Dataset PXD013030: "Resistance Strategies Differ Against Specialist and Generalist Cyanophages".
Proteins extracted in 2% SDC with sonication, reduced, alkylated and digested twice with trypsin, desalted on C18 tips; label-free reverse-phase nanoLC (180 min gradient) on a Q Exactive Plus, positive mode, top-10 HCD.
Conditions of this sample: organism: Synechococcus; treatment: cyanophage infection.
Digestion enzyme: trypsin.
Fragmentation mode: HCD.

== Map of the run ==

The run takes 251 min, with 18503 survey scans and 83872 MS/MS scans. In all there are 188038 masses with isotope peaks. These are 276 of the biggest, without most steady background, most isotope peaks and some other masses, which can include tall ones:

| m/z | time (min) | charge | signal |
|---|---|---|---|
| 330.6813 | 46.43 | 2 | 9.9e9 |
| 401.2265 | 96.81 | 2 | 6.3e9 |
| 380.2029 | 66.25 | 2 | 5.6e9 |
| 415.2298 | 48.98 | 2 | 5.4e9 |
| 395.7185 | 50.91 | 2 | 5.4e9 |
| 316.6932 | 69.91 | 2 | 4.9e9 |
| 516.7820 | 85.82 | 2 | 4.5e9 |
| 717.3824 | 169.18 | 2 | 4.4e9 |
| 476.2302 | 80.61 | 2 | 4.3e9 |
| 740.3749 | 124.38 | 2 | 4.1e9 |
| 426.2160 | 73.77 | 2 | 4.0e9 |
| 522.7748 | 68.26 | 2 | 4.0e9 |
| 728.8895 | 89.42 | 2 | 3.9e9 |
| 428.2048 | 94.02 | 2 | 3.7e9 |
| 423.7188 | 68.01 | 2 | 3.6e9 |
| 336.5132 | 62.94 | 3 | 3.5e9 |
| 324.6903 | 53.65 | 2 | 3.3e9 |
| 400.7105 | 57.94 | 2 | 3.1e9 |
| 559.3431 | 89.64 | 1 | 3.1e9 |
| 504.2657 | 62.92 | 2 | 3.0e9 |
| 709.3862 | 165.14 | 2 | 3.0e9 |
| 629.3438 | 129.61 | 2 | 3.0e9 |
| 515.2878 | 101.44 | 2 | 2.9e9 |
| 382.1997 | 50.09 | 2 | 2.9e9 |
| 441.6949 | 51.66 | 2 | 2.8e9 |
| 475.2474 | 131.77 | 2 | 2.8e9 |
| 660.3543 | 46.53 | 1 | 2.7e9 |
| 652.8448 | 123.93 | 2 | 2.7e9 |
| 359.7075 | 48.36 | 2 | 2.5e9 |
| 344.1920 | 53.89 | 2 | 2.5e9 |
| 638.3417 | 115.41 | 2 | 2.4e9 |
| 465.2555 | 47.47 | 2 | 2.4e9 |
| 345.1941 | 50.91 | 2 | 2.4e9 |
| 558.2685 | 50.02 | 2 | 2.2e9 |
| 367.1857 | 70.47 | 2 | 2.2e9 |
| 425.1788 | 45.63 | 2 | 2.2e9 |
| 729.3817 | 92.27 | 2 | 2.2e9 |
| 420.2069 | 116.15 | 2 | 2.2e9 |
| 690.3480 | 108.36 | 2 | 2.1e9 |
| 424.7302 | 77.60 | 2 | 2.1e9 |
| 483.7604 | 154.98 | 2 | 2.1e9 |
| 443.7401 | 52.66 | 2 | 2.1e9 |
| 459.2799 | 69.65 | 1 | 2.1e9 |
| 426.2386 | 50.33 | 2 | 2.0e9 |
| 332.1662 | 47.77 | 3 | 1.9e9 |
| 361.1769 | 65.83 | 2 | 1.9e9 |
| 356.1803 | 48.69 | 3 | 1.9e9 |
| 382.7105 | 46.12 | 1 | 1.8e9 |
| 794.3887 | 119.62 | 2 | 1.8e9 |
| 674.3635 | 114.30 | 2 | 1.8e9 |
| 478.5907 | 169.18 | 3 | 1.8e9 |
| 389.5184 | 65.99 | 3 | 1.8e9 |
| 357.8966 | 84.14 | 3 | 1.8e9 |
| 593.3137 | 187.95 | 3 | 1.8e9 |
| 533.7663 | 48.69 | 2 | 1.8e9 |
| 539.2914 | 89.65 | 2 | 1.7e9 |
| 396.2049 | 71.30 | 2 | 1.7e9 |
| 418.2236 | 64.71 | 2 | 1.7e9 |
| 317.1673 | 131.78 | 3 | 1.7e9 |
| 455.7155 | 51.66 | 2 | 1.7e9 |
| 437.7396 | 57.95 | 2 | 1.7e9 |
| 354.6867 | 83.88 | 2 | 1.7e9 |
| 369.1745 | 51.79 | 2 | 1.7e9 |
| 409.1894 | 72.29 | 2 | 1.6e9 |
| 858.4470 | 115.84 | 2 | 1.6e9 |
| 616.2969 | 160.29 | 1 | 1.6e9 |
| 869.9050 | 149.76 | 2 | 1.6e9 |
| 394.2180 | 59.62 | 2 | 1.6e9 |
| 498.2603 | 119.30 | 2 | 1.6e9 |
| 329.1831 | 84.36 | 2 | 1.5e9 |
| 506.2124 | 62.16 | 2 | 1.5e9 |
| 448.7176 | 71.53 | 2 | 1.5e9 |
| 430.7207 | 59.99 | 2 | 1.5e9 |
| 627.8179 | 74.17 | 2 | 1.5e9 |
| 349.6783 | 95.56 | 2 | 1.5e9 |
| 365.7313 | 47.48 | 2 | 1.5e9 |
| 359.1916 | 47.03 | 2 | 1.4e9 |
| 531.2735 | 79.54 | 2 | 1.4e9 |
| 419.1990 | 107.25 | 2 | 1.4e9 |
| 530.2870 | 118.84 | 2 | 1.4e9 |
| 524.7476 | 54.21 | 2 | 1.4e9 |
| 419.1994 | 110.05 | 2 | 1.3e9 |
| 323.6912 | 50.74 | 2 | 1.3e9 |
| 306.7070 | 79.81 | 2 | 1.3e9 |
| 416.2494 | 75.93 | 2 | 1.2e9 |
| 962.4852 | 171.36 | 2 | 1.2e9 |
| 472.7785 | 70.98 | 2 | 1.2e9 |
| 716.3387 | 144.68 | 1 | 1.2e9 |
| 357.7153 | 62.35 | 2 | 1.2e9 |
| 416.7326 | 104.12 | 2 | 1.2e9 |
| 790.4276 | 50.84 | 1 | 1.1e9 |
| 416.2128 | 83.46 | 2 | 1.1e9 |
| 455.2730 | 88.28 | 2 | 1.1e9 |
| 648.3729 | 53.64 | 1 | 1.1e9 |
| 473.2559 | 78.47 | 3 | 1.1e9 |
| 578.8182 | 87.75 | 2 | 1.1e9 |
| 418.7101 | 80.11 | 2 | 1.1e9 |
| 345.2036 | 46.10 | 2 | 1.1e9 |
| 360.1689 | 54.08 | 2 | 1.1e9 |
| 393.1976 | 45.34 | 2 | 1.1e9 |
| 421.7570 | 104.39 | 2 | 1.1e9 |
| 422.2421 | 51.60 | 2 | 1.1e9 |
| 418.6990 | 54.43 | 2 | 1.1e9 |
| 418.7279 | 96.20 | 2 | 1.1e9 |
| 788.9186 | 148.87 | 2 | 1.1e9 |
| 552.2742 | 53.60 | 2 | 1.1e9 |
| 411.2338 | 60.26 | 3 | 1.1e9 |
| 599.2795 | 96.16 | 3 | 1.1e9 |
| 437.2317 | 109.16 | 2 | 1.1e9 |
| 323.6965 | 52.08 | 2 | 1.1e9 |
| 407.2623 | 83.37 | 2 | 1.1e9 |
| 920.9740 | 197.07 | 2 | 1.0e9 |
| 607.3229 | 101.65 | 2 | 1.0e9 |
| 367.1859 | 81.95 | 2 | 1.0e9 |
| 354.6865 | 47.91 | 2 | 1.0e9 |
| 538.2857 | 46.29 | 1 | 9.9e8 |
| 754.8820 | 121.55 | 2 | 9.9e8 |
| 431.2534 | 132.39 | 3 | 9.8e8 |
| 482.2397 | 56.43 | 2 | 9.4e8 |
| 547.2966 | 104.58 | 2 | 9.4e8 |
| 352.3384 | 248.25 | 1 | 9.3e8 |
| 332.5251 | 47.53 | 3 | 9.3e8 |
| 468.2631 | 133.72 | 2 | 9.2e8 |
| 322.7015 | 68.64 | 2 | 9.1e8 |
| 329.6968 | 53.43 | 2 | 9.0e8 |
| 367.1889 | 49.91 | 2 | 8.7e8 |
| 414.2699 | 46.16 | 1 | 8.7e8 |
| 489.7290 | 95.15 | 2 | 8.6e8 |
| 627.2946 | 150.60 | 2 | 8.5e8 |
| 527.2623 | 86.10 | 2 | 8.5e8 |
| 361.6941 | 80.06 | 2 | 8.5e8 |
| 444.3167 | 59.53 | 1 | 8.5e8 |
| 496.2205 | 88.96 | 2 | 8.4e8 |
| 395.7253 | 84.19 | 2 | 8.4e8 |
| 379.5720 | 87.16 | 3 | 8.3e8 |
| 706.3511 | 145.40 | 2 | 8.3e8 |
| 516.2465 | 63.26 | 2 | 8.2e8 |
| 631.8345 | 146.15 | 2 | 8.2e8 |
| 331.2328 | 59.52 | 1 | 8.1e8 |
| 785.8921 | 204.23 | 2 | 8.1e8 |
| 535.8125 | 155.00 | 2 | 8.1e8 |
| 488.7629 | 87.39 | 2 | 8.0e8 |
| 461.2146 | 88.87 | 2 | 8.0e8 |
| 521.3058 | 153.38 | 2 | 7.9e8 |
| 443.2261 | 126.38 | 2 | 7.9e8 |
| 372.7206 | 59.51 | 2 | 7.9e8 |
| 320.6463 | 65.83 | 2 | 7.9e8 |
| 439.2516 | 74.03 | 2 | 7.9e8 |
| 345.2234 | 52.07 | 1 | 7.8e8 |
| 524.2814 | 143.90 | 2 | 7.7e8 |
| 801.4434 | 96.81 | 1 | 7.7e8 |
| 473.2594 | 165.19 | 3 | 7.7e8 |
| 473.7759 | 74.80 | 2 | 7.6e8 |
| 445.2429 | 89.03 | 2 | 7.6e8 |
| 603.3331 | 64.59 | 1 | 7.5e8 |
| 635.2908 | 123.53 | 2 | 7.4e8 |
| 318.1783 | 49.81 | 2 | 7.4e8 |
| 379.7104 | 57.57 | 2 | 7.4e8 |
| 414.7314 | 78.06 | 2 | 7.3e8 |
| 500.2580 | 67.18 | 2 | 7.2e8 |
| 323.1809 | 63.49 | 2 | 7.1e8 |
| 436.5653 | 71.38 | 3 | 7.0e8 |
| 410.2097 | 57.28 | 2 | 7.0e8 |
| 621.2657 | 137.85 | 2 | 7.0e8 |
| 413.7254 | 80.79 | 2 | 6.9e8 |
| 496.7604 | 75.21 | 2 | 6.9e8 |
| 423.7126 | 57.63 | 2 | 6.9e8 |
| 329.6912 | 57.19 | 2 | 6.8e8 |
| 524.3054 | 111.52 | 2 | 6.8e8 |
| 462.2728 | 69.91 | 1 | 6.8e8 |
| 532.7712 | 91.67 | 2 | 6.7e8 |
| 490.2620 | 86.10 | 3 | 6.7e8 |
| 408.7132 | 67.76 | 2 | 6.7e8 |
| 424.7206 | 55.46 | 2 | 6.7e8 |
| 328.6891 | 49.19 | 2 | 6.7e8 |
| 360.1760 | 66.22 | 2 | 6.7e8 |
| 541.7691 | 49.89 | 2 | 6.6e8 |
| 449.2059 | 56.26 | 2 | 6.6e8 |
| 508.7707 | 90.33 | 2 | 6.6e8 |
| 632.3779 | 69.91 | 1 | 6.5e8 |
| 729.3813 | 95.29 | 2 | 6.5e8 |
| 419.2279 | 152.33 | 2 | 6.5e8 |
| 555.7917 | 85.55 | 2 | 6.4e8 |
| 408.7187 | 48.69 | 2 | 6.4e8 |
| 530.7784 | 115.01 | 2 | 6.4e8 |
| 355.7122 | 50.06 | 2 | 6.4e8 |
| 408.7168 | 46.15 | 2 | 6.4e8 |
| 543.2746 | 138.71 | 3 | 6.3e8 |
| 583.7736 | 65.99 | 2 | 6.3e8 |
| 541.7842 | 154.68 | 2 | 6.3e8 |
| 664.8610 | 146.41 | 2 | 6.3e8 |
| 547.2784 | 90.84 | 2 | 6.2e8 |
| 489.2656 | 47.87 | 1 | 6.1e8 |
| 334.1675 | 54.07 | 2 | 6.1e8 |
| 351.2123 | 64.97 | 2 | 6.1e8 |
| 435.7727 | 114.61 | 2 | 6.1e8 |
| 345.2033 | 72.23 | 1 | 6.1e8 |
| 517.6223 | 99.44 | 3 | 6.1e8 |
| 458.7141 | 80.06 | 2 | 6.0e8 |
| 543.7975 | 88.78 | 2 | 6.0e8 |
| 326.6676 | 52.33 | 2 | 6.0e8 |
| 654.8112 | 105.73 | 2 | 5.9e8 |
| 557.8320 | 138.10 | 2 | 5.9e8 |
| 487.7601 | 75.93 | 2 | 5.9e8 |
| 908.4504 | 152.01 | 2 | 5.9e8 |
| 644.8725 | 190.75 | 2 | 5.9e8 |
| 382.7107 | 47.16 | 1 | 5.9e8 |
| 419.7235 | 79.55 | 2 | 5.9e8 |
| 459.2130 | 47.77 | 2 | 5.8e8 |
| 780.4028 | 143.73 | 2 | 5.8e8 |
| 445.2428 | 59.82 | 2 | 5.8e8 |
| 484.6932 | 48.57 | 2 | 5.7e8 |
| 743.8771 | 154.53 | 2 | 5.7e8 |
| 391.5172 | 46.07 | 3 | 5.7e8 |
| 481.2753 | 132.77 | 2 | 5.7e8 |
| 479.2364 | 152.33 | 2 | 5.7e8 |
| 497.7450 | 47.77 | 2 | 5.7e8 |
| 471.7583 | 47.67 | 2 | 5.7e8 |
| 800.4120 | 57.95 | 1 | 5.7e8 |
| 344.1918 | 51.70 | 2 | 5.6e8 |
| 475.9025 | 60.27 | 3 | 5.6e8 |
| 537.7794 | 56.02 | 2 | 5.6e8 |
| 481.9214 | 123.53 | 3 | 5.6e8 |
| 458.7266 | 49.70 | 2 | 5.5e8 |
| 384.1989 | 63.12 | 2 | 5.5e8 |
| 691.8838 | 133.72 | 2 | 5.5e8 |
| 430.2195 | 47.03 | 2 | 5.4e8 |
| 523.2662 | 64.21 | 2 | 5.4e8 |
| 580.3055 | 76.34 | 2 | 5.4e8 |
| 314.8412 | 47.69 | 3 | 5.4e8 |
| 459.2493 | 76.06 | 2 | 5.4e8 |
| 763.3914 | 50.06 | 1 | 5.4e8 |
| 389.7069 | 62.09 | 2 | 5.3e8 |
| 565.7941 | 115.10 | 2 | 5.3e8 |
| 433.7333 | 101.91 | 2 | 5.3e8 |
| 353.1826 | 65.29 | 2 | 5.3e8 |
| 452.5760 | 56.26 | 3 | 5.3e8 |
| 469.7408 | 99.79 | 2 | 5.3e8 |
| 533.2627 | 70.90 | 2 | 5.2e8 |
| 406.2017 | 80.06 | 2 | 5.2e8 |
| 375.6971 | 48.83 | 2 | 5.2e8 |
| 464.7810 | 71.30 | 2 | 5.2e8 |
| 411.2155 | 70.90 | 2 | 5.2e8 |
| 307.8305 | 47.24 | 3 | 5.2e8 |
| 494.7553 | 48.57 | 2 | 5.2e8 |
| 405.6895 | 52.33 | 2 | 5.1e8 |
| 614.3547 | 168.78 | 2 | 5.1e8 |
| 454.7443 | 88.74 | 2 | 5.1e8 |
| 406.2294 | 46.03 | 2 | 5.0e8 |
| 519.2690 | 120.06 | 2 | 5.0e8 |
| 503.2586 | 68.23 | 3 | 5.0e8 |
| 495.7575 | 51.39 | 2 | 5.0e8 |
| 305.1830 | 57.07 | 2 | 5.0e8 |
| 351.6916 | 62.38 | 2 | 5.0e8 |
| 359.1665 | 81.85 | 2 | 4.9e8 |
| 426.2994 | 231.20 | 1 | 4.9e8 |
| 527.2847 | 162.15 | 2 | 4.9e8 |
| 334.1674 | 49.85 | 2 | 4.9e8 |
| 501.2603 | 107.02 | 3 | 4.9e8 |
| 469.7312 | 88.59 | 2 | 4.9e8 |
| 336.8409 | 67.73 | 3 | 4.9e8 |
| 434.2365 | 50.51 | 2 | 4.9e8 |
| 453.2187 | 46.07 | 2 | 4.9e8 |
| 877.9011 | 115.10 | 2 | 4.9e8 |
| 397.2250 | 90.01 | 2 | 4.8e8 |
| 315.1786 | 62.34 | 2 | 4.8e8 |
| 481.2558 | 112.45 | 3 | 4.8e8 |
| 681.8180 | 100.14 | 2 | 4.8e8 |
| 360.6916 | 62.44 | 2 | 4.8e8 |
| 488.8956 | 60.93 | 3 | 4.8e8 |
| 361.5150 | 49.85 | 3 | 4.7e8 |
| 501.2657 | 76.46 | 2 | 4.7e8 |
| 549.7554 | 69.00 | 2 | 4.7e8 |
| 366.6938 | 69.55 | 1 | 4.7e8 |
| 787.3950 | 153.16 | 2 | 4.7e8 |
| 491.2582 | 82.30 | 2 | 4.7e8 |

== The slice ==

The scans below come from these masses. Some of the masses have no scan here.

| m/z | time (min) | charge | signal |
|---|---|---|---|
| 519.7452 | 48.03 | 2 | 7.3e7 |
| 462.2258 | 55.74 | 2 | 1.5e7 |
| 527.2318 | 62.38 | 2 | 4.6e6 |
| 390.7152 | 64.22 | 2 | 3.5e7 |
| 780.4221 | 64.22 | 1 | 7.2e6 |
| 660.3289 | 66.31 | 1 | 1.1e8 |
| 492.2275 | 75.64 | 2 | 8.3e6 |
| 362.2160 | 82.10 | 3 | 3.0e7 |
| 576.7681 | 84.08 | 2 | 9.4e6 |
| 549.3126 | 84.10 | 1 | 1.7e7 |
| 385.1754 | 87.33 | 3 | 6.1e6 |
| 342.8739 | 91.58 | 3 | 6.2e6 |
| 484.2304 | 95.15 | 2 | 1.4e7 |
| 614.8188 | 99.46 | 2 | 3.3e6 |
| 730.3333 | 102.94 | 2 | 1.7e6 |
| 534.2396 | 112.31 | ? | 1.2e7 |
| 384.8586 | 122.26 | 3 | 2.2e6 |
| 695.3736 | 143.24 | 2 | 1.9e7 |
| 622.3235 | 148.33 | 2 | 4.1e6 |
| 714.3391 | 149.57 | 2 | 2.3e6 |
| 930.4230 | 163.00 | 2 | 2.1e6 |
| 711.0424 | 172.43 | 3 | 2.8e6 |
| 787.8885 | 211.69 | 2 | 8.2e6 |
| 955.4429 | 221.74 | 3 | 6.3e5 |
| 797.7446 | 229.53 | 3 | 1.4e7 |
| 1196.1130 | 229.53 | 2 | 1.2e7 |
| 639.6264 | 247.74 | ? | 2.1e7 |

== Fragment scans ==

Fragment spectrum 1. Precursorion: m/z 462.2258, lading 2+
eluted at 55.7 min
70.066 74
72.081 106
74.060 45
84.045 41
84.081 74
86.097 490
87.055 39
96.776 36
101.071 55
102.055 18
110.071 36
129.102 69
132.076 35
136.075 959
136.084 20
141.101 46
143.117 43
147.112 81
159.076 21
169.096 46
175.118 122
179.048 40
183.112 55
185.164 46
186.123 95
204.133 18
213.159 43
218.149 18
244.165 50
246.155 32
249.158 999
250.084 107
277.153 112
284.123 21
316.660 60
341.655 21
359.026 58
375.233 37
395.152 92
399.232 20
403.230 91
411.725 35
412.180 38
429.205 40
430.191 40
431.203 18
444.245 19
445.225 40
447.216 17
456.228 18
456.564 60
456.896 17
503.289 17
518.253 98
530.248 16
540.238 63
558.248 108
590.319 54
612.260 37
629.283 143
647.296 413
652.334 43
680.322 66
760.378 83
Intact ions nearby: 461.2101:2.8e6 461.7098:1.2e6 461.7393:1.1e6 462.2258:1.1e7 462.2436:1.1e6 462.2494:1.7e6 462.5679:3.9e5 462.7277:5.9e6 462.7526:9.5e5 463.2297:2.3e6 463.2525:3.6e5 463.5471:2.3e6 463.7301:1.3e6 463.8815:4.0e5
Call: YIEDK(cam)QA (0.50)
Identified fragments: 249.158 [a2], 136.075 [imm Y], 86.097 [imm L/I], 647.296 [y5], 629.283 [y5-H2O], 277.153 [b2], 558.248 [int(EDK(cam)Q)], 518.253 [y4], 403.230 [y3], 760.378 [y6], 101.071 [imm Q], 84.045 [imm E-H2O], 429.205 [int(DK(cam)Q)], 430.191 [int(EDK(cam))], 412.180 [int(EDK(cam)-H2O)], 102.055 [imm E]

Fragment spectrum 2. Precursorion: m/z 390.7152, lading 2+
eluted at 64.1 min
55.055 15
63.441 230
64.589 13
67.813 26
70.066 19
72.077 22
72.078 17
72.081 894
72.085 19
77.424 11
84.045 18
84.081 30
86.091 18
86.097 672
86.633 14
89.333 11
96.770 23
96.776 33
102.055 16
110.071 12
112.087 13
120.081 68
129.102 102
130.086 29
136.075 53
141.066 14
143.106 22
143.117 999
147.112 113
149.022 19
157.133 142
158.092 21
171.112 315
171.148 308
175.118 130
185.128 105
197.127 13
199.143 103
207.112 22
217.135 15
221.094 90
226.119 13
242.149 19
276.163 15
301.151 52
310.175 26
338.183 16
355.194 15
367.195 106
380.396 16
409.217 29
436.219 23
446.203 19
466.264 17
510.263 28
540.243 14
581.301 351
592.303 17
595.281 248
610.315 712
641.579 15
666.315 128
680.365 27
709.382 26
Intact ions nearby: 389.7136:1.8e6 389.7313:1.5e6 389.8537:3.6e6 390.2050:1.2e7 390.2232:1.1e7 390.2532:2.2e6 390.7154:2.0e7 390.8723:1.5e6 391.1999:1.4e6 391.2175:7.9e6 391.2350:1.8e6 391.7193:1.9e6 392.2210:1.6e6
Call: AVGSVGYK (0.99)
Identified fragments: 143.117 [a2], 72.081 [imm V], 610.315 [y6], 171.112 [b2], 147.112 [y1], 367.195 [y3], 129.102 [y1-H2O], 136.075 [imm Y], 301.151 [int(GSVG)], 84.081 [imm K-NH3], 130.086 [y1-NH3], 310.175 [y2], 709.382 [y7], 592.303 [y6-H2O], 466.264 [y4], 355.194 [y7^2+]

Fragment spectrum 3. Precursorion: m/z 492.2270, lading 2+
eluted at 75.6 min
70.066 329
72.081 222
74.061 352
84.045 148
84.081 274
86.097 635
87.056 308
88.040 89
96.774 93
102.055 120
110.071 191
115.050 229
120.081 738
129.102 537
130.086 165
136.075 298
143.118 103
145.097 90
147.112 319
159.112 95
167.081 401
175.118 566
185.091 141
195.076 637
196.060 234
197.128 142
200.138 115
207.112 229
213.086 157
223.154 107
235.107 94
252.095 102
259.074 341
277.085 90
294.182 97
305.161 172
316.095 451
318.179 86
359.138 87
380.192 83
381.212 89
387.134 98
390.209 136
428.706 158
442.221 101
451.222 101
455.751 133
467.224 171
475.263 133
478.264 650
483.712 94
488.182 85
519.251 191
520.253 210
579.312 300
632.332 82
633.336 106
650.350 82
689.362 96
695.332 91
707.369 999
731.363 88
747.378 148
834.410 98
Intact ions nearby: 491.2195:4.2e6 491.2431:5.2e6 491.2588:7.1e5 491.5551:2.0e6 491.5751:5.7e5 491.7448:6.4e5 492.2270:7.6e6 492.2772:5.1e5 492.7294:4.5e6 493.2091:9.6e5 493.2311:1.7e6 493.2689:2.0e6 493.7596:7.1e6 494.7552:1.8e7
Call: EM(ox)GATPSFK (0.99)
Identified fragments: 707.369 [y7], 120.081 [imm F], 478.264 [y4], 129.102 [y1-H2O], 316.095 [b3-H2O], 74.061 [imm T], 259.074 [b2-H2O], 70.066 [imm P], 147.112 [y1], 579.312 [y5], 84.081 [imm K-NH3], 130.086 [y1-NH3], 213.086 [b2-CH4SO], 84.045 [imm E-H2O], 102.055 [a1], 387.134 [b4-H2O], 294.182 [y2], 689.362 [y7-H2O], 483.712 [precursor-NH3^2+], 277.085 [b2], 381.212 [y3], 488.182 [b5-H2O], 650.350 [y6], 632.332 [y6-H2O]

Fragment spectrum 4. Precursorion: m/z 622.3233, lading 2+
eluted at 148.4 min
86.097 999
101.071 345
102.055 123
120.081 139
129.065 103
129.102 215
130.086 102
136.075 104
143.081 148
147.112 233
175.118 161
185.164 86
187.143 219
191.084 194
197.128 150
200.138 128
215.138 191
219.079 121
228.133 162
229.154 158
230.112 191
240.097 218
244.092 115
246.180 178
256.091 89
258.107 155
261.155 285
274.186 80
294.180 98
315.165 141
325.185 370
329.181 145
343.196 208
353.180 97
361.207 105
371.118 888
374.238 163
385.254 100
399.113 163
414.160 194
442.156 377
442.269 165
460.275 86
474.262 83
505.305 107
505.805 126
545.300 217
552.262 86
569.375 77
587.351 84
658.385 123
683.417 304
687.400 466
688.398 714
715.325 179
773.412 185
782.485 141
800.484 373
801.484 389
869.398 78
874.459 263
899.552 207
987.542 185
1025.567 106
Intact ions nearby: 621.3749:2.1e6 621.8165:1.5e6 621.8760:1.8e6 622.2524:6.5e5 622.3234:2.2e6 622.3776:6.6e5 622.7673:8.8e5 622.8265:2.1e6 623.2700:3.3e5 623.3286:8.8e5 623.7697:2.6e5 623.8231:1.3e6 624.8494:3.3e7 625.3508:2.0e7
Call: SMDQVNALRPL (0.80)
Identified fragments: 86.097 [imm L/I], 101.071 [imm Q], 683.417 [y6], 191.084 [a2], 229.154 [y2], 782.485 [y7], 219.079 [b2], 1025.567 [y9], 385.254 [y3], 569.375 [y5]

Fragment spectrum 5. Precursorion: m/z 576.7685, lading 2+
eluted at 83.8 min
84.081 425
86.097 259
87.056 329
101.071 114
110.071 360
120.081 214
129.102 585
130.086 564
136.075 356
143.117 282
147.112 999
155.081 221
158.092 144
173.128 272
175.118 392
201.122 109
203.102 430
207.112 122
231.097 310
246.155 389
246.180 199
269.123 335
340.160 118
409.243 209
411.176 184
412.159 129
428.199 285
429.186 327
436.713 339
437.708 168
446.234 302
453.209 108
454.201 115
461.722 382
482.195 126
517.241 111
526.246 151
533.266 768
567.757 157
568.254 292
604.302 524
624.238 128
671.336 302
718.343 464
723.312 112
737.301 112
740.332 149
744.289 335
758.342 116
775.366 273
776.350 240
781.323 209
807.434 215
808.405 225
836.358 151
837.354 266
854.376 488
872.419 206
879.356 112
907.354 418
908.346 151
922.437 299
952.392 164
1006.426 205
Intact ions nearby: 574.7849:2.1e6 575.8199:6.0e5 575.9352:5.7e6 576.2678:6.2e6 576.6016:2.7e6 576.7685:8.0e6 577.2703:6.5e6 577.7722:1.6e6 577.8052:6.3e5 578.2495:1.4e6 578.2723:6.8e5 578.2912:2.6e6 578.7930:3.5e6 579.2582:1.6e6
Call: TENHFDYVK (0.99)
Identified fragments: 147.112 [y1], 129.102 [y1-H2O], 130.086 [y1-NH3], 203.102 [a2], 84.081 [imm K-NH3], 907.354 [b7], 461.722 [y7^2+], 110.071 [imm H], 136.075 [imm Y], 744.289 [b6], 87.056 [imm N], 231.097 [b2], 671.336 [y5], 922.437 [y7], 568.254 [precursor-NH3^2+], 120.081 [imm F], 409.243 [y3], 1006.426 [b8], 246.180 [y2], 567.757 [precursor-H2O^2+], 526.246 [y8^2+], 482.195 [b4], 454.201 [a4], 879.356 [a7], 517.241 [y8-H2O^2+], 453.209 [y7-NH3^2+]
Another precursor seems to contribute: QYHPDVNPGNASAEAR (3+), giving 175.118 [y1], 246.155 [y2], 429.186 [b3], 446.234 [y4], 533.266 [y5], 604.302 [y6], 718.343 [y7], 740.332 [b6], 775.366 [y8], 854.376 [b7], 872.419 [y9]

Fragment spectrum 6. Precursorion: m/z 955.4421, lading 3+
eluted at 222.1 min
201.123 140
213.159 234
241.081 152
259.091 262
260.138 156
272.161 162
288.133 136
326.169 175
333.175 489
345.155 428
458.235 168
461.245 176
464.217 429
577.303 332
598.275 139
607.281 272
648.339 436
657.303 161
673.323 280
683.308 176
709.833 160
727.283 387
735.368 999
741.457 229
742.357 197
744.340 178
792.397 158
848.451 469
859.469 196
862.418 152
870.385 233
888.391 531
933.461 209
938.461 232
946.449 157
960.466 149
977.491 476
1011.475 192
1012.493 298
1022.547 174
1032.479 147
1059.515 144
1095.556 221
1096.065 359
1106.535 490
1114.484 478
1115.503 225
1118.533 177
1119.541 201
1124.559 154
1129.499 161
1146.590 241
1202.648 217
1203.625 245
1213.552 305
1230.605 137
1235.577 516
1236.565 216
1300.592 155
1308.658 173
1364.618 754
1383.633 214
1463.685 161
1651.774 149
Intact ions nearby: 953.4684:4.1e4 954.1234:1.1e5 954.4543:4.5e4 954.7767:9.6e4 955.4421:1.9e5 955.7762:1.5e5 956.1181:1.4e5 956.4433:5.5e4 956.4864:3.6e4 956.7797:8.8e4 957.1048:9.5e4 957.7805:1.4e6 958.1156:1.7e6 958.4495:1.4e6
Call: LVADEESGSPEVSTVEEEELSALMGEK (0.99)
Identified fragments: 735.368 [y7], 1364.618 [y12], 888.391 [b9], 1235.577 [y11], 1106.535 [y10], 333.175 [y3], 1114.484 [b11], 977.491 [y9], 848.451 [y8], 648.339 [y6], 464.217 [y4], 577.303 [y5], 1213.552 [b12], 259.091 [int(EE)], 213.159 [b2], 870.385 [b9-H2O], 1383.633 [b14-H2O], 744.340 [b7], 326.169 [int(PEV)], 272.161 [int(LSA)], 1463.685 [y13], 657.303 [b6], 1300.592 [b13], 241.081 [int(EE-H2O)], 960.466 [y9-NH3], 1651.774 [y15], 1032.479 [y19^2+], 201.123 [int(TV)]

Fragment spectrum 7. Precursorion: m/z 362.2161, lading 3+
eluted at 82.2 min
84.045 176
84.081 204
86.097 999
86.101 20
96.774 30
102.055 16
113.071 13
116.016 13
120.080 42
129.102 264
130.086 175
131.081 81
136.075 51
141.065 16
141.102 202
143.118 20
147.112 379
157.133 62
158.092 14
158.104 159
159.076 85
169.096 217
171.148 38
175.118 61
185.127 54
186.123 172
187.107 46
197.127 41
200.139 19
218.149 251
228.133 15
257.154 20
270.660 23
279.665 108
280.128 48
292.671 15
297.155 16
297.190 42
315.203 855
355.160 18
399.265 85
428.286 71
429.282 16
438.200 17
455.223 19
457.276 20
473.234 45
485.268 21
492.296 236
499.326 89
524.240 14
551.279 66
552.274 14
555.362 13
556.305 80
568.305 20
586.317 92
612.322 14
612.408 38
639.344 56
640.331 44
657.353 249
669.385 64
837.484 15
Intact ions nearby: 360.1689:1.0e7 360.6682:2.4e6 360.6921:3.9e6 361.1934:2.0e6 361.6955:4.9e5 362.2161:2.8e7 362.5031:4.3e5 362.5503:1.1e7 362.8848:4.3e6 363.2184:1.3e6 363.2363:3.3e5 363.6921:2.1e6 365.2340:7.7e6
Call: TGEK(cam)IAIPAK (0.75)
Identified fragments: 86.097 [imm L/I], 315.203 [y3], 147.112 [y1], 129.102 [y1-H2O], 218.149 [y2], 657.353 [b6], 492.296 [y9^2+], 169.096 [int(PA)], 84.081 [imm K-NH3], 141.102 [int(PA-CO)], 84.045 [imm E-H2O], 130.086 [y1-NH3], 158.104 [y3^2+], 586.317 [b5], 499.326 [y5], 159.076 [b2], 399.265 [y7^2+], 131.081 [a2], 428.286 [y4], 157.133 [int(IA-CO)], 639.344 [b6-H2O], 185.127 [int(IA)], 473.234 [b4], 640.331 [b6-NH3], 297.190 [y3-H2O], 612.408 [y6], 485.268 [int(GEK(cam)I)], 568.305 [b5-H2O], 200.139 [y2-H2O], 455.223 [b4-H2O], 102.055 [imm E], 141.065 [b2-H2O]

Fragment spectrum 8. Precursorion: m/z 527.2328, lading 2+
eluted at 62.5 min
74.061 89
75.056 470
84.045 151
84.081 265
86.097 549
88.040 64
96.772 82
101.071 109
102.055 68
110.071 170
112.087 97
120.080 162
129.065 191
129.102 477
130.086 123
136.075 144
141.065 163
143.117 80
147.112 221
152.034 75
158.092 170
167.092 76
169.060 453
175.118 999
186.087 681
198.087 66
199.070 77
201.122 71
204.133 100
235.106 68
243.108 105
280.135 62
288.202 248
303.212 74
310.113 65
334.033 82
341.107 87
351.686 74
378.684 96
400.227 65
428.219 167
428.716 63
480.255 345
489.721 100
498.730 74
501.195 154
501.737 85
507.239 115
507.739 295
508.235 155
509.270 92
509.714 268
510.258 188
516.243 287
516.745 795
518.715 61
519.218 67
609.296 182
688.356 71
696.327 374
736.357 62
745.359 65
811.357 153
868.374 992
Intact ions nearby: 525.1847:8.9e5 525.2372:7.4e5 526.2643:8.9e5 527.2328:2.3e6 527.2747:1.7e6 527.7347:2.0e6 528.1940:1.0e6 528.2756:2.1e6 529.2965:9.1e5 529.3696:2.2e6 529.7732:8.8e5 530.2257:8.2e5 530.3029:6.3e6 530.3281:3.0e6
Call: GQGDSEGTFR (0.99)
Identified fragments: 175.118 [y1], 868.374 [y8], 186.087 [b2], 169.060 [b2-NH3], 696.327 [y6], 480.255 [y4], 609.296 [y5], 158.092 [a2], 120.080 [imm F], 811.357 [y7], 84.045 [imm E-H2O], 101.071 [imm Q], 243.108 [b3], 112.087 [imm R-NH3], 74.061 [imm T], 341.107 [b4-NH3], 102.055 [imm E], 519.218 [precursor-NH3^2+ isotope], 88.040 [imm D], 518.715 [precursor-NH3^2+]

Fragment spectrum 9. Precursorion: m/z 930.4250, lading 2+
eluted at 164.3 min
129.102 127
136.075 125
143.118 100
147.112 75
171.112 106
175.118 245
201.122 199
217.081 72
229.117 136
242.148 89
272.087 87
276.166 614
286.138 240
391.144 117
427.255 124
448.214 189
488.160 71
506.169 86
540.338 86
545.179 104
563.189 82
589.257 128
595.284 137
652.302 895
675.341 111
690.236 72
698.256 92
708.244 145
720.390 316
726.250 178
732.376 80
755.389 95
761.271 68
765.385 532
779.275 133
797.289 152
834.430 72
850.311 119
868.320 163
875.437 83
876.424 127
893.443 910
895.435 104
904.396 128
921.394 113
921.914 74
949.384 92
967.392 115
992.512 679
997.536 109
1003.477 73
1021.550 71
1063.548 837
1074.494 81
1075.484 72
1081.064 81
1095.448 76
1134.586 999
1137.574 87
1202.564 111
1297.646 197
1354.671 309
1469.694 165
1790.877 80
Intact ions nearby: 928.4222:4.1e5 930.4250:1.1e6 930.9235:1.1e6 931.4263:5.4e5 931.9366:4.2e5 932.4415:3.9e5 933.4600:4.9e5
Call: SSDTDGYAAVQIGFGDTR (0.99)
Identified fragments: 1134.586 [y11], 893.443 [y8], 652.302 [y6], 1063.548 [y10], 992.512 [y9], 276.166 [y2], 765.385 [y7], 1354.671 [y13], 175.118 [y1], 1297.646 [y12], 448.214 [y4], 726.250 [b7], 1469.694 [y14], 868.320 [b9], 797.289 [b8], 708.244 [b7-H2O], 595.284 [y5], 779.275 [b8-H2O], 876.424 [y8-NH3], 136.075 [imm Y], 850.311 [b9-H2O], 391.144 [b4], 967.392 [b10], 171.112 [int(AV)], 545.179 [b6-H2O], 143.118 [int(AV-CO)], 698.256 [a7], 949.384 [b10-H2O], 242.148 [int(QI)], 272.087 [b3-H2O], 506.169 [b5], 875.437 [y8-H2O], 563.189 [b6], 1095.448 [b11], 921.914 [precursor-NH3^2+], 217.081 [int(DT)], 488.160 [b5-H2O]

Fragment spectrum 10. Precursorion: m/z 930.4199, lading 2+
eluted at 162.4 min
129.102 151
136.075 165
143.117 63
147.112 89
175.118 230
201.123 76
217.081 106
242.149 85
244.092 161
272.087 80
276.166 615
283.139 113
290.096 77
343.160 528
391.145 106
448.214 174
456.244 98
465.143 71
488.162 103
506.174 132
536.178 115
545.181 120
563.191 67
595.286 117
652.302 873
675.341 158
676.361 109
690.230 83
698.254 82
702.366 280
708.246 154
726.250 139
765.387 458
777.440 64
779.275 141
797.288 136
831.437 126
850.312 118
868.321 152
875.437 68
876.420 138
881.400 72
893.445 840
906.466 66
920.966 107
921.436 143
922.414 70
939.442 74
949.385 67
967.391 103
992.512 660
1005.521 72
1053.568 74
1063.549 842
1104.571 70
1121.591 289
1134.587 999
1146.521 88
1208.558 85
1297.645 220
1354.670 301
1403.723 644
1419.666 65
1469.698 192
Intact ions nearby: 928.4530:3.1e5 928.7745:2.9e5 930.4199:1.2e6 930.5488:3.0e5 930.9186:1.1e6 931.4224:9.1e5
Same precursor as scan 9, but 2 min earlier. Recurring here: scan 9's y7, y8, y9, y10, y11, y12, y13 and y14.
Call: SSDTDGYAAVQIGFGDTR (0.99)
Identified fragments: 1134.587 [y11], 652.302 [y6], 1063.549 [y10], 893.445 [y8], 992.512 [y9], 276.166 [y2], 765.387 [y7], 1354.670 [y13], 175.118 [y1], 1297.645 [y12], 1469.698 [y14], 448.214 [y4], 136.075 [imm Y], 708.246 [b7-H2O], 868.321 [b9], 779.275 [b8-H2O], 726.250 [b7], 876.420 [y8-NH3], 797.288 [b8], 506.174 [b5], 545.181 [b6-H2O], 850.312 [b9-H2O], 595.286 [y5], 217.081 [int(DT)], 391.145 [b4], 488.162 [b5-H2O], 967.391 [b10], 242.149 [int(QI)], 272.087 [b3-H2O], 290.096 [b3], 875.437 [y8-H2O], 563.191 [b6], 949.385 [b10-H2O]

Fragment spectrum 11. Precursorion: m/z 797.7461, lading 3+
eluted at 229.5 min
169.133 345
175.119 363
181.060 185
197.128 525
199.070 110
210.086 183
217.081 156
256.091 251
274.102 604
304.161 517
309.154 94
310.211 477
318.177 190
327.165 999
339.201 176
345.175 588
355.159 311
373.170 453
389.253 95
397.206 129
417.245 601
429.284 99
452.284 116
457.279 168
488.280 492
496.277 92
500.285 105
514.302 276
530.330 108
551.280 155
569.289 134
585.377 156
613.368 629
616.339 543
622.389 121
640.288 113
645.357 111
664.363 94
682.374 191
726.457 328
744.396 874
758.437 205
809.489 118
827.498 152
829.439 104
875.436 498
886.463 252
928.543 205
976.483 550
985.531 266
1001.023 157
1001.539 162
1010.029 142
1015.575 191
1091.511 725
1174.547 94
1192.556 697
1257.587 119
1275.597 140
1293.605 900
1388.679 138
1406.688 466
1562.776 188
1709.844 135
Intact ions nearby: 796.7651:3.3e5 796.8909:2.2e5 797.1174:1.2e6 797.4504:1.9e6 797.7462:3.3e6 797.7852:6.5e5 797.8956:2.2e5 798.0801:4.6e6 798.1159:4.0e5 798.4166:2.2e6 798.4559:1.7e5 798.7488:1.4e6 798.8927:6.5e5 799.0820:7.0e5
Call: ESGVPVIFGVLTTDTMQQALER (0.99)
Identified fragments: 1293.605 [y11], 744.396 [y6], 1091.511 [y9], 1192.556 [y10], 613.368 [int(PVIFGV)], 274.102 [b3], 417.245 [y3], 345.175 [a4], 976.483 [y8], 616.339 [y5], 197.128 [int(VP)], 304.161 [y2], 875.436 [y7], 488.280 [y4], 310.211 [int(PVI)], 1406.688 [y12], 373.170 [b4], 175.119 [y1], 169.133 [int(VP-CO)], 355.159 [b4-H2O], 514.302 [int(PVIFG)], 985.531 [b10], 886.463 [b9], 256.091 [b3-H2O], 682.374 [b7], 318.177 [int(IFG)], 1562.776 [y14], 457.279 [int(PVIF)], 1001.023 [y18-H2O^2+], 217.081 [b2], 551.280 [b6-H2O], 1010.029 [y18^2+], 1275.597 [y11-H2O], 1388.679 [y12-H2O], 1709.844 [y15], 569.289 [b6], 199.070 [b2-H2O], 829.439 [b8], 1174.547 [y10-H2O], 664.363 [b7-H2O]

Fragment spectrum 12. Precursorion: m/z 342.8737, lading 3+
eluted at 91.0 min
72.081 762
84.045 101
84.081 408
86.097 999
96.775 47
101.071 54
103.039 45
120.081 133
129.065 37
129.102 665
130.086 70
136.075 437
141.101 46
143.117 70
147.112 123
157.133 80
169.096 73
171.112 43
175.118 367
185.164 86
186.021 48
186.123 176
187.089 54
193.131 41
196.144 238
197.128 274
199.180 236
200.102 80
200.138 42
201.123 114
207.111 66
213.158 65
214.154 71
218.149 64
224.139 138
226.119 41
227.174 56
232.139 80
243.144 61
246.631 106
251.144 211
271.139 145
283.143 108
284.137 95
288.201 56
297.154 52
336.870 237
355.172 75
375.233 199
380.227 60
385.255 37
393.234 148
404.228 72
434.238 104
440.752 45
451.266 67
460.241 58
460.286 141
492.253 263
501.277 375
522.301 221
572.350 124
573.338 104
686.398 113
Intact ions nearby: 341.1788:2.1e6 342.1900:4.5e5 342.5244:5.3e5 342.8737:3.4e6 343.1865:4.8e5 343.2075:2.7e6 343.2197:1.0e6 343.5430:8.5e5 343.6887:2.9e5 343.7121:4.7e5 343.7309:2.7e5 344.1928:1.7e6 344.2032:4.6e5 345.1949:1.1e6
Call: QLVGKPWAK (0.99)
Identified fragments: 86.097 [imm L/I], 72.081 [imm V], 129.102 [y1-H2O], 84.081 [imm K-NH3], 501.277 [y4], 336.870 [precursor-H2O^3+], 251.144 [y4^2+], 393.234 [y7^2+], 224.139 [b2-H2O], 147.112 [y1], 201.123 [y2-NH3], 686.398 [y6], 84.045 [imm Q-NH3], 355.172 [int(PWA)], 404.228 [y3], 214.154 [a2], 130.086 [y1-NH3], 218.149 [y2], 380.227 [b4-H2O], 101.071 [a1], 440.752 [b8^2+], 200.138 [y2-H2O]

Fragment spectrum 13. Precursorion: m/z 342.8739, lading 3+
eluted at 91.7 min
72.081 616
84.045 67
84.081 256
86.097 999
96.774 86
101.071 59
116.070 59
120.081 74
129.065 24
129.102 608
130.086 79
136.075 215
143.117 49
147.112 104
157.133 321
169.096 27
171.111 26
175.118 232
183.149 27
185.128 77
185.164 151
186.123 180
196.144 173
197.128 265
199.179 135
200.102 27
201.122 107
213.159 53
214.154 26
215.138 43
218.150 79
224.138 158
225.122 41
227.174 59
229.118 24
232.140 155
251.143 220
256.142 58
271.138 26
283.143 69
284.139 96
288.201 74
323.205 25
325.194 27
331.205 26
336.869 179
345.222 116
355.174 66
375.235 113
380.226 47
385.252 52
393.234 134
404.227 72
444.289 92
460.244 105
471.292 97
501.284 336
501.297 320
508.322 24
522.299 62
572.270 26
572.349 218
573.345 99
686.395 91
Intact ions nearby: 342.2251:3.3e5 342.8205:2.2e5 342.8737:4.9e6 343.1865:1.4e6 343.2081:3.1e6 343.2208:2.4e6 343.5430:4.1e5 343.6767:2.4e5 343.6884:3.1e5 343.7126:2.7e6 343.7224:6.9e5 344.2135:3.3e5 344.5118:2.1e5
The same precursor as scan 12. Shared peaks include that scan's y1, y2, y3, y4, y4^2+, y6 and y7^2+.
Call: QLVGKPWAK (0.99)
Identified fragments: 86.097 [imm L/I], 72.081 [imm V], 129.102 [y1-H2O], 501.284 [y4], 84.081 [imm K-NH3], 251.143 [y4^2+], 336.869 [precursor-H2O^3+], 224.138 [b2-H2O], 393.234 [y7^2+], 201.122 [y2-NH3], 147.112 [y1], 686.395 [y6], 218.150 [y2], 130.086 [y1-NH3], 404.227 [y3], 84.045 [imm Q-NH3], 355.174 [int(PWA)], 101.071 [a1], 380.226 [b4-H2O], 225.122 [b2-NH3], 214.154 [a2], 323.205 [b3-H2O], 508.322 [b5-H2O]

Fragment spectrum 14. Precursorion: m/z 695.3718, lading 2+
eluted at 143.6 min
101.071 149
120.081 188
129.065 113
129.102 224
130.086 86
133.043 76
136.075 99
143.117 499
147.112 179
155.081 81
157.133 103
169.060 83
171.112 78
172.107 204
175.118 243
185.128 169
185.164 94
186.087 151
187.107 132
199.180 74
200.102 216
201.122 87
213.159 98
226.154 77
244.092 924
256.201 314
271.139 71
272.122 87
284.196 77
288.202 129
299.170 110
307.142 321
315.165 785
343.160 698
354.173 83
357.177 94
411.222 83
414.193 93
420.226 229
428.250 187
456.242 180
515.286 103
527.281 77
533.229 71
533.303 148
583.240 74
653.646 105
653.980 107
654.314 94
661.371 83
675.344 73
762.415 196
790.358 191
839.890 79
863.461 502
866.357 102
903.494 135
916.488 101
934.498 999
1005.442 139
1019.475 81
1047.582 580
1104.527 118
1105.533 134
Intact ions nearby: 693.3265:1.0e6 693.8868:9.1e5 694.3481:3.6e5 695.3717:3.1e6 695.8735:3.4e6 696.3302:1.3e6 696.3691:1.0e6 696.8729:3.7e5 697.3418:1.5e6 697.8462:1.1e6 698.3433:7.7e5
Call: AGDVIATTQILC(cam)K (0.99)
Identified fragments: 934.498 [y8], 244.092 [b3], 315.165 [a4], 343.160 [b4], 1047.582 [y9], 863.461 [y7], 307.142 [y2], 420.226 [y3], 129.102 [y1-H2O], 762.415 [y6], 428.250 [a5], 456.242 [b5], 147.112 [y1], 185.128 [int(IA)], 101.071 [a2], 129.065 [b2], 157.133 [int(IA-CO)], 515.286 [y9-H2O^2+], 916.488 [y8-H2O], 213.159 [int(VI)], 185.164 [int(VI-CO)], 272.122 [int(GDV)], 130.086 [y1-NH3], 661.371 [y5], 527.281 [b6], 284.196 [int(VIA)], 133.043 [imm C(cam)]

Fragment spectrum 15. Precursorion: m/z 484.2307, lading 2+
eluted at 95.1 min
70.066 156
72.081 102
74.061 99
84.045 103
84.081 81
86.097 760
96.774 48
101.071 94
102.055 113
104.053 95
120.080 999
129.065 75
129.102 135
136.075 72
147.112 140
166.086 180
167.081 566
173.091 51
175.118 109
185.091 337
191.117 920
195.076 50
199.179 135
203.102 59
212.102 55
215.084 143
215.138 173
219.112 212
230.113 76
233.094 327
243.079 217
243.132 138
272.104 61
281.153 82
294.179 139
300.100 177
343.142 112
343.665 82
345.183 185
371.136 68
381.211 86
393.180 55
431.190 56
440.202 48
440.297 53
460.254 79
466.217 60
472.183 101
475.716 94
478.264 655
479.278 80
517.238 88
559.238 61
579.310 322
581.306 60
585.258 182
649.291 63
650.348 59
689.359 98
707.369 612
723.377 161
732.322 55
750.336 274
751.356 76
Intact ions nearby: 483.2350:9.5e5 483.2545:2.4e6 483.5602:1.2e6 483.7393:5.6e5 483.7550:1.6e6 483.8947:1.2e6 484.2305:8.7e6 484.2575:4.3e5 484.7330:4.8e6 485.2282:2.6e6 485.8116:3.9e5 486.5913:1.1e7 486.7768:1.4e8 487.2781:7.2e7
Relative to scan 3, this peptide measures about 15.99 Da lighter. The peaks in common include that scan's y1, y2, y3, y4, y5, y6 and y7.
Call: EMGATPSFK (0.99)
Identified fragments: 120.080 [imm F], 478.264 [y4], 707.369 [y7], 167.081 [int(PS-H2O)], 185.091 [int(PS)], 233.094 [a2], 579.310 [y5], 243.079 [b2-H2O], 345.183 [y7-H2O^2+], 300.100 [b3-H2O], 70.066 [imm P], 147.112 [y1], 294.179 [y2], 129.102 [y1-H2O], 102.055 [a1], 84.045 [imm E-H2O], 472.183 [b5-H2O], 74.061 [imm T], 689.359 [y7-H2O], 104.053 [imm M], 101.071 [int(GA-CO)], 475.716 [precursor-NH3^2+], 381.211 [y3], 281.153 [y5-H2O^2+], 84.081 [imm K-NH3], 460.254 [y4-H2O], 230.113 [int(GAT)], 129.065 [int(GA)], 371.136 [b4-H2O], 650.348 [y6], 212.102 [int(GAT-H2O)], 173.091 [int(AT)]

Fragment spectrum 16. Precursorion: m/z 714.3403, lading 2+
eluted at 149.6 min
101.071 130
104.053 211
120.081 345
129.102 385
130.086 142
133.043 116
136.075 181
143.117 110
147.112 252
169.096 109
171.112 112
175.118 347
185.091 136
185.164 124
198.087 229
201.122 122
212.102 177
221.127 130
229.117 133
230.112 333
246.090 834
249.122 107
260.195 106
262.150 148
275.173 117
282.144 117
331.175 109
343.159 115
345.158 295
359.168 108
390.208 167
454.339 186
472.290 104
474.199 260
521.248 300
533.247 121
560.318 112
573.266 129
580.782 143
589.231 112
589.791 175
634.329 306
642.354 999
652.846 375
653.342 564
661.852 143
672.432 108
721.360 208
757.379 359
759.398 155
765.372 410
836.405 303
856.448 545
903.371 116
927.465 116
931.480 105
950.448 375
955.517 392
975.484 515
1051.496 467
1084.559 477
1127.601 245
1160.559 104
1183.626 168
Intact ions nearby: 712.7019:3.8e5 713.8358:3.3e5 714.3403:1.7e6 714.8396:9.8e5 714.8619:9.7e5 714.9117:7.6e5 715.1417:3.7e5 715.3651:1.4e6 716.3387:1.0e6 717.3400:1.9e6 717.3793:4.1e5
Call: GATFTNAMLMQSR (0.99)
Identified fragments: 1051.496 [y9], 765.372 [y6], 950.448 [y8], 175.118 [y1], 120.081 [imm F], 230.112 [b3], 634.329 [y5], 836.405 [y7], 521.248 [y4], 104.053 [imm M], 212.102 [b3-H2O], 390.208 [y3], 262.150 [y2], 101.071 [a2], 359.168 [b4-H2O]
Another precursor seems to contribute: MNVEVVDPAEGIR (2+), giving 246.090 [b2], 345.158 [b3], 474.199 [b4], 573.266 [b5], 642.354 [y6], 757.379 [y7], 856.448 [y8], 955.517 [y9], 1084.559 [y10], 1183.626 [y11]

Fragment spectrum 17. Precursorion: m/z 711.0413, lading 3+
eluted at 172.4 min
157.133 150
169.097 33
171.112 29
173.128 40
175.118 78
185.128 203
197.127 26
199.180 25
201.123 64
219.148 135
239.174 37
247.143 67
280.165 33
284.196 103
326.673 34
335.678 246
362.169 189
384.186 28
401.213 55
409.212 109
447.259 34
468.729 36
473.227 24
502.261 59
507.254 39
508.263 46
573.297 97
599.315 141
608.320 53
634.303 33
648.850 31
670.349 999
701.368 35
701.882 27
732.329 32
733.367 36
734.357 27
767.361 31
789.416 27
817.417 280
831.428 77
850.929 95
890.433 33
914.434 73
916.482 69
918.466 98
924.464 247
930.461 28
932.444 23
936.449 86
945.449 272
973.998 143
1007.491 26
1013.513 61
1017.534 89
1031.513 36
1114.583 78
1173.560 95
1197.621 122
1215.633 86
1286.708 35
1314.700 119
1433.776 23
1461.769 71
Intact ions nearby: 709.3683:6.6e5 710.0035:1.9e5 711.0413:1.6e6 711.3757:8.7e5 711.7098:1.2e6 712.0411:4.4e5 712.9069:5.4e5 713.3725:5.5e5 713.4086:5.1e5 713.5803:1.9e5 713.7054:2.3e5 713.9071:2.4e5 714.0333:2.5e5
Call: ALVFSDREPVTVFPATPER (0.99)
Identified fragments: 670.349 [y6], 817.417 [y7], 924.464 [y16^2+], 335.678 [y6^2+], 185.128 [b2], 157.133 [a2], 973.998 [y17^2+], 599.315 [b11-H2O^2+], 219.148 [int(VF-CO)], 1197.621 [b11-H2O], 1314.700 [b12], 409.212 [y7^2+], 284.196 [b3], 918.466 [b8], 573.297 [y5], 850.929 [y15^2+], 1017.534 [y9], 1215.633 [b11], 1114.583 [b10], 175.118 [y1], 1461.769 [b13], 916.482 [y8], 247.143 [int(VF)], 201.123 [int(VT)], 502.261 [y4], 401.213 [y3], 608.320 [b11^2+], 508.263 [b9^2+], 173.128 [int(VT-CO)], 1286.708 [a12], 326.673 [y6-H2O^2+], 447.259 [int(LVFS)], 169.097 [int(PA)], 648.850 [b12-H2O^2+], 384.186 [y3-NH3], 789.416 [b7], 197.127 [int(PV)], 1433.776 [a13]

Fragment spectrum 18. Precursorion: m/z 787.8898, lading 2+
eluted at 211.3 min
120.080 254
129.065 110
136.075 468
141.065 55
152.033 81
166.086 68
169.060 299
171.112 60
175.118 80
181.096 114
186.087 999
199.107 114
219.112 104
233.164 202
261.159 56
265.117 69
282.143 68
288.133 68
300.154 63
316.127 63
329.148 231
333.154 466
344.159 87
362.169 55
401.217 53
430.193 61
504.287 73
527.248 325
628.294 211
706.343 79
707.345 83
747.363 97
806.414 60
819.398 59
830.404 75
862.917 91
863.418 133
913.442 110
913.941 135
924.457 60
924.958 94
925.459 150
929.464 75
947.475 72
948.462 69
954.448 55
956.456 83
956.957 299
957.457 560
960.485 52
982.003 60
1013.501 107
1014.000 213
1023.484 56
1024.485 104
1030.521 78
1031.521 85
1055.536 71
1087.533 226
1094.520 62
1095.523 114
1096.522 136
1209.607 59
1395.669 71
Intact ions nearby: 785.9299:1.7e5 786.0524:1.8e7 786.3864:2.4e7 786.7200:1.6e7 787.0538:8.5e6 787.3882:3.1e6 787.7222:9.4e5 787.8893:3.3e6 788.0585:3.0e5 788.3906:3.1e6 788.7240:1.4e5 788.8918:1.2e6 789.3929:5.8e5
Call: FAVSDNITVTPTYF (0.99)
Identified fragments: 136.075 [imm Y], 527.248 [y4], 120.080 [imm F], 329.148 [y2], 628.294 [y5], 219.112 [b2], 747.363 [b7], 344.159 [int(PTY-H2O)], 1031.521 [b10-H2O isotope], 1030.521 [b10-H2O], 830.404 [b8-H2O], 929.464 [b9-H2O], 947.475 [b9], 1055.536 [y9], 166.086 [y1], 282.143 [int(TPT-H2O)], 300.154 [int(TPT)], 430.193 [y3], 362.169 [int(PTY)]

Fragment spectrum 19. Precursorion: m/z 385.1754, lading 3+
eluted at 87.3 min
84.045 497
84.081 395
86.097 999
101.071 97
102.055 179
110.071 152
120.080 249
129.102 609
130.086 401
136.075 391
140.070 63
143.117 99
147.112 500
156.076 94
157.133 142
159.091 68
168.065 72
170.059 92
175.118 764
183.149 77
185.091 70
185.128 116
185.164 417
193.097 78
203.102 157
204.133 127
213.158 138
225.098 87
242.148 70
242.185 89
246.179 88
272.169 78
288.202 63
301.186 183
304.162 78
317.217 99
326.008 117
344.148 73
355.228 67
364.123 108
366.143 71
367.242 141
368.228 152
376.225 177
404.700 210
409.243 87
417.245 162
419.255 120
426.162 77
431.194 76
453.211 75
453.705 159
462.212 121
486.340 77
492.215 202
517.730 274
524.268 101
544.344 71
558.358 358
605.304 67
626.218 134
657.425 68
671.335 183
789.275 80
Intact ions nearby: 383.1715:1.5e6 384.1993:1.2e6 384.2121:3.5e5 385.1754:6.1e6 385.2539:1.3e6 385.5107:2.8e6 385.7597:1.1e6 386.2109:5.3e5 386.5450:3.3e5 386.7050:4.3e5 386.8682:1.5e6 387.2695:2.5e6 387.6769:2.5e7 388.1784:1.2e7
Against scan 5, this peptide measures about 0.98 Da heavier. Recurring here: scan 5's y1, y2, y3 and y5. Moved by the same mass, divided by the ion's charge: scan 5's y7^2+ to 462.212.
Call: TEN(deam)HFDYVK (0.99)
Identified fragments: 129.102 [y1-H2O], 147.112 [y1], 84.045 [imm E-H2O], 130.086 [y1-NH3], 84.081 [imm K-NH3], 136.075 [imm Y], 517.730 [y8-H2O^2+], 120.080 [imm F], 404.700 [y6^2+], 671.335 [y5], 102.055 [imm E], 453.705 [y7-NH3^2+], 203.102 [a2], 110.071 [imm H], 462.212 [y7^2+], 524.268 [y4], 246.179 [y2], 409.243 [y3], 426.162 [int(FDY)], 453.211 [y7-H2O^2+]

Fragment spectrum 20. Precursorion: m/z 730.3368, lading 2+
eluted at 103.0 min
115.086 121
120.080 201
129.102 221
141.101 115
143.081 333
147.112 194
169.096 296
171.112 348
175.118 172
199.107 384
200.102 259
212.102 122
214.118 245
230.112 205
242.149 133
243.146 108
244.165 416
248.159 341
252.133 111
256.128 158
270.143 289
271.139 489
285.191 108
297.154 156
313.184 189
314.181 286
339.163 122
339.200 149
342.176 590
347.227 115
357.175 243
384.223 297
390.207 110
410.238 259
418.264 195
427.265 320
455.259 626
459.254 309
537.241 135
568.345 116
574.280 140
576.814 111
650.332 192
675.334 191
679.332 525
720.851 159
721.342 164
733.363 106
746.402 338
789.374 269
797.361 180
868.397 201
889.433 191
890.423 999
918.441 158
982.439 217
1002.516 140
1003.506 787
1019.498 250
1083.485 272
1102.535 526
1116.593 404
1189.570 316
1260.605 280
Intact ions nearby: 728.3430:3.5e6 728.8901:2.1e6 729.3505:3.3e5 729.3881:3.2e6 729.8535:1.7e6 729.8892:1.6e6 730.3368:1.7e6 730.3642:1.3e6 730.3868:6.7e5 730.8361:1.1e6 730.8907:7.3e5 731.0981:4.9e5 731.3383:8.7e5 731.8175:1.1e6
Against scan 16, this peptide measures about 31.99 Da heavier. Recurring here: scan 16's b3, y1 and y3. Moved by the same mass: scan 16's y6 to 797.361, y7 to 868.397, y8 to 982.439, y9 to 1083.485.
Call: GATFTNAM(ox)LM(ox)QSR (0.90)
Identified fragments: 1083.485 [y9], 982.439 [y8], 230.112 [b3], 120.080 [imm F], 868.397 [y7], 650.332 [y5], 797.361 [y6], 175.118 [y1], 918.441 [y8-CH4SO], 537.241 [y4], 212.102 [b3-H2O], 390.207 [y3], 733.363 [y6-CH4SO]

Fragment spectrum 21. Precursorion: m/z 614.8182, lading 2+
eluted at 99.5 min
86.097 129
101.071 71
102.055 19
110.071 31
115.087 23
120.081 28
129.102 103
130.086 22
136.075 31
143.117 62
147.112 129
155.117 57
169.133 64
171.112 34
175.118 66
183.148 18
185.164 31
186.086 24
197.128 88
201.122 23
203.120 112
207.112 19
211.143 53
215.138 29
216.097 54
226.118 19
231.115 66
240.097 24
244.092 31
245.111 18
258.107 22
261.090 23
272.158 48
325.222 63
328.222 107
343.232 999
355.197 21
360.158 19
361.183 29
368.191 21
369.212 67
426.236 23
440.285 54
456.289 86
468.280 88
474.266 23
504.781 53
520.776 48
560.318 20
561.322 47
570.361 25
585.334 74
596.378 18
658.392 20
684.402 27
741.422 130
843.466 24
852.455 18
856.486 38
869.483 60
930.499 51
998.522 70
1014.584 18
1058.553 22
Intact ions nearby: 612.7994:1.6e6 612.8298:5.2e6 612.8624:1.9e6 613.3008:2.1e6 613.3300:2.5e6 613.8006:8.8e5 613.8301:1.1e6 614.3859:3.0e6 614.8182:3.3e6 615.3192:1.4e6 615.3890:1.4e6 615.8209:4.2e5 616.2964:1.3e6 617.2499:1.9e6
Call: VMEQGVEPIAR (0.99)
Identified fragments: 741.422 [y7], 86.097 [imm L/I], 203.120 [a2], 456.289 [y4], 585.334 [y5], 101.071 [imm Q], 998.522 [y9], 175.118 [y1], 231.115 [b2], 869.483 [y8], 684.402 [y6], 426.236 [y8-H2O^2+], 360.158 [b3], 102.055 [imm E], 852.455 [y8-NH3]

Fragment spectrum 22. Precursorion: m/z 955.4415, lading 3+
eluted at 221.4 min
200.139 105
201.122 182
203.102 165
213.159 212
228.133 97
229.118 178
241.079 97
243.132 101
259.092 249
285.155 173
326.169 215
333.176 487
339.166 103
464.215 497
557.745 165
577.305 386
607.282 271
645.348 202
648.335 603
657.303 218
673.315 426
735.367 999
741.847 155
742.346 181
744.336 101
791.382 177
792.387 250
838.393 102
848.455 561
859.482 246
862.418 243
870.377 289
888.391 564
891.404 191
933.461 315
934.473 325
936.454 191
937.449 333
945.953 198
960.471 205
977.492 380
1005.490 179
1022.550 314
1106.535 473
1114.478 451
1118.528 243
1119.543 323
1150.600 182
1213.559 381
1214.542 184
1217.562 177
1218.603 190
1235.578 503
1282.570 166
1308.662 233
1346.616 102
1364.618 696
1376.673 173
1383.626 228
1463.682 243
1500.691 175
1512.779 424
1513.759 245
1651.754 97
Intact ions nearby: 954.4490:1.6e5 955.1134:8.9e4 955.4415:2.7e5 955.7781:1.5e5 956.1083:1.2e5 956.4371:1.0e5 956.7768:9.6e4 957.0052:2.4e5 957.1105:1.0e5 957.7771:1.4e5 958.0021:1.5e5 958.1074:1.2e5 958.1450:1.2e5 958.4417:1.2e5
The same precursor as scan 6. Shared peaks include that scan's y7, y8, y9, y10, y11, y12, y13 and y15.
Call: LVADEESGSPEVSTVEEEELSALMGEK (0.99)
Identified fragments: 735.367 [y7], 1364.618 [y12], 648.335 [y6], 888.391 [b9], 848.455 [y8], 1235.578 [y11], 464.215 [y4], 333.176 [y3], 1106.535 [y10], 1114.478 [b11], 577.305 [y5], 1213.559 [b12], 977.492 [y9], 870.377 [b9-H2O], 259.092 [int(EE)], 1463.682 [y13], 1383.626 [b14-H2O], 657.303 [b6], 326.169 [int(PEV)], 213.159 [b2], 960.471 [y9-NH3], 201.122 [int(TV)], 229.118 [int(EV)], 1217.562 [y11-H2O], 1500.691 [b15], 1282.570 [b13-H2O], 1346.616 [y12-H2O], 243.132 [int(EL)], 744.336 [b7], 1651.754 [y15], 241.079 [int(EE-H2O)]

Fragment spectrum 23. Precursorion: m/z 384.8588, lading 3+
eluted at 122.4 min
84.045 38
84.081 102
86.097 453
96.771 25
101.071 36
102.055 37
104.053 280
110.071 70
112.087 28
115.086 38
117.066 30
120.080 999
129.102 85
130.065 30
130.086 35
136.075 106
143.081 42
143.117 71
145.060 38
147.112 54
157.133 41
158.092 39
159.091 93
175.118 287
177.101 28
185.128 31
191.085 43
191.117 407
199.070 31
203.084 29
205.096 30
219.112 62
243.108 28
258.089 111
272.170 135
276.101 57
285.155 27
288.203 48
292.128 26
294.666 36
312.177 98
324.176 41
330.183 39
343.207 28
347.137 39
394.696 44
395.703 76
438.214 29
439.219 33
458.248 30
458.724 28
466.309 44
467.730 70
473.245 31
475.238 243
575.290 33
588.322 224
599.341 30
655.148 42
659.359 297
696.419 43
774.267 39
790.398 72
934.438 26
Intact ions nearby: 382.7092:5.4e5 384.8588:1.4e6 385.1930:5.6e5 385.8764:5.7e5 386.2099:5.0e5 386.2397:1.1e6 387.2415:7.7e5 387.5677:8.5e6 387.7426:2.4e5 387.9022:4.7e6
Call: AFGSMALYHR (0.99)
Identified fragments: 120.080 [imm F], 86.097 [imm L/I], 191.117 [a2], 659.359 [y5], 175.118 [y1], 104.053 [imm M], 475.238 [y3], 588.322 [y4], 258.089 [int(GSM-H2O)], 136.075 [imm Y], 312.177 [y2], 395.703 [y6^2+], 790.398 [y6], 110.071 [imm H], 467.730 [y8^2+], 219.112 [b2], 276.101 [int(GSM)], 157.133 [int(AL-CO)], 330.183 [y5^2+], 158.092 [y1-NH3], 347.137 [int(GSMA)], 145.060 [int(GS)], 294.666 [y4^2+], 439.219 [y7^2+], 185.128 [int(AL)], 205.096 [int(FG)], 117.066 [int(GS-CO)], 203.084 [int(MA)], 458.724 [y8-H2O^2+], 112.087 [imm R-NH3], 177.101 [int(FG-CO)], 292.128 [int(FGS)]

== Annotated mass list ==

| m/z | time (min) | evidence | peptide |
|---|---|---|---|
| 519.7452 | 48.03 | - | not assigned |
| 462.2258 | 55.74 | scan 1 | YIEDK(cam)QA (uncertain) |
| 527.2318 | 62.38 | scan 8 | GQGDSEGTFR |
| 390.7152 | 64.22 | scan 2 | AVGSVGYK |
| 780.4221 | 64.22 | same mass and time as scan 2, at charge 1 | AVGSVGYK |
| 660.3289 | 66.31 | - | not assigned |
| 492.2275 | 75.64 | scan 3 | EM(ox)GATPSFK |
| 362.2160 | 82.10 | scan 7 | TGEK(cam)IAIPAK (uncertain) |
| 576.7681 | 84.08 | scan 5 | TENHFDYVK |
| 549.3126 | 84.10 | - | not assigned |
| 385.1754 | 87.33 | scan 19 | TEN(deam)HFDYVK |
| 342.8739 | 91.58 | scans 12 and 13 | QLVGKPWAK |
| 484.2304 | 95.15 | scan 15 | EMGATPSFK |
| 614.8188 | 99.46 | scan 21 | VMEQGVEPIAR |
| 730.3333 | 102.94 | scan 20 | GATFTNAM(ox)LM(ox)QSR |
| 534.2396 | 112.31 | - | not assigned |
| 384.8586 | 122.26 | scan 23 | AFGSMALYHR |
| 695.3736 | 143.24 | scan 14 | AGDVIATTQILC(cam)K |
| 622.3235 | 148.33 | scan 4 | SMDQVNALRPL (uncertain) |
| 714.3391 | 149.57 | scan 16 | GATFTNAMLMQSR |
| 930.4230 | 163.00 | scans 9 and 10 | SSDTDGYAAVQIGFGDTR |
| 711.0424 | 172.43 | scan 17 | ALVFSDREPVTVFPATPER |
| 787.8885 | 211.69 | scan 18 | FAVSDNITVTPTYF |
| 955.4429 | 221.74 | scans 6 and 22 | LVADEESGSPEVSTVEEEELSALMGEK |
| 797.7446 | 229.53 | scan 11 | ESGVPVIFGVLTTDTMQQALER |
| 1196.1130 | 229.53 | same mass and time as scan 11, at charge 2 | ESGVPVIFGVLTTDTMQQALER |
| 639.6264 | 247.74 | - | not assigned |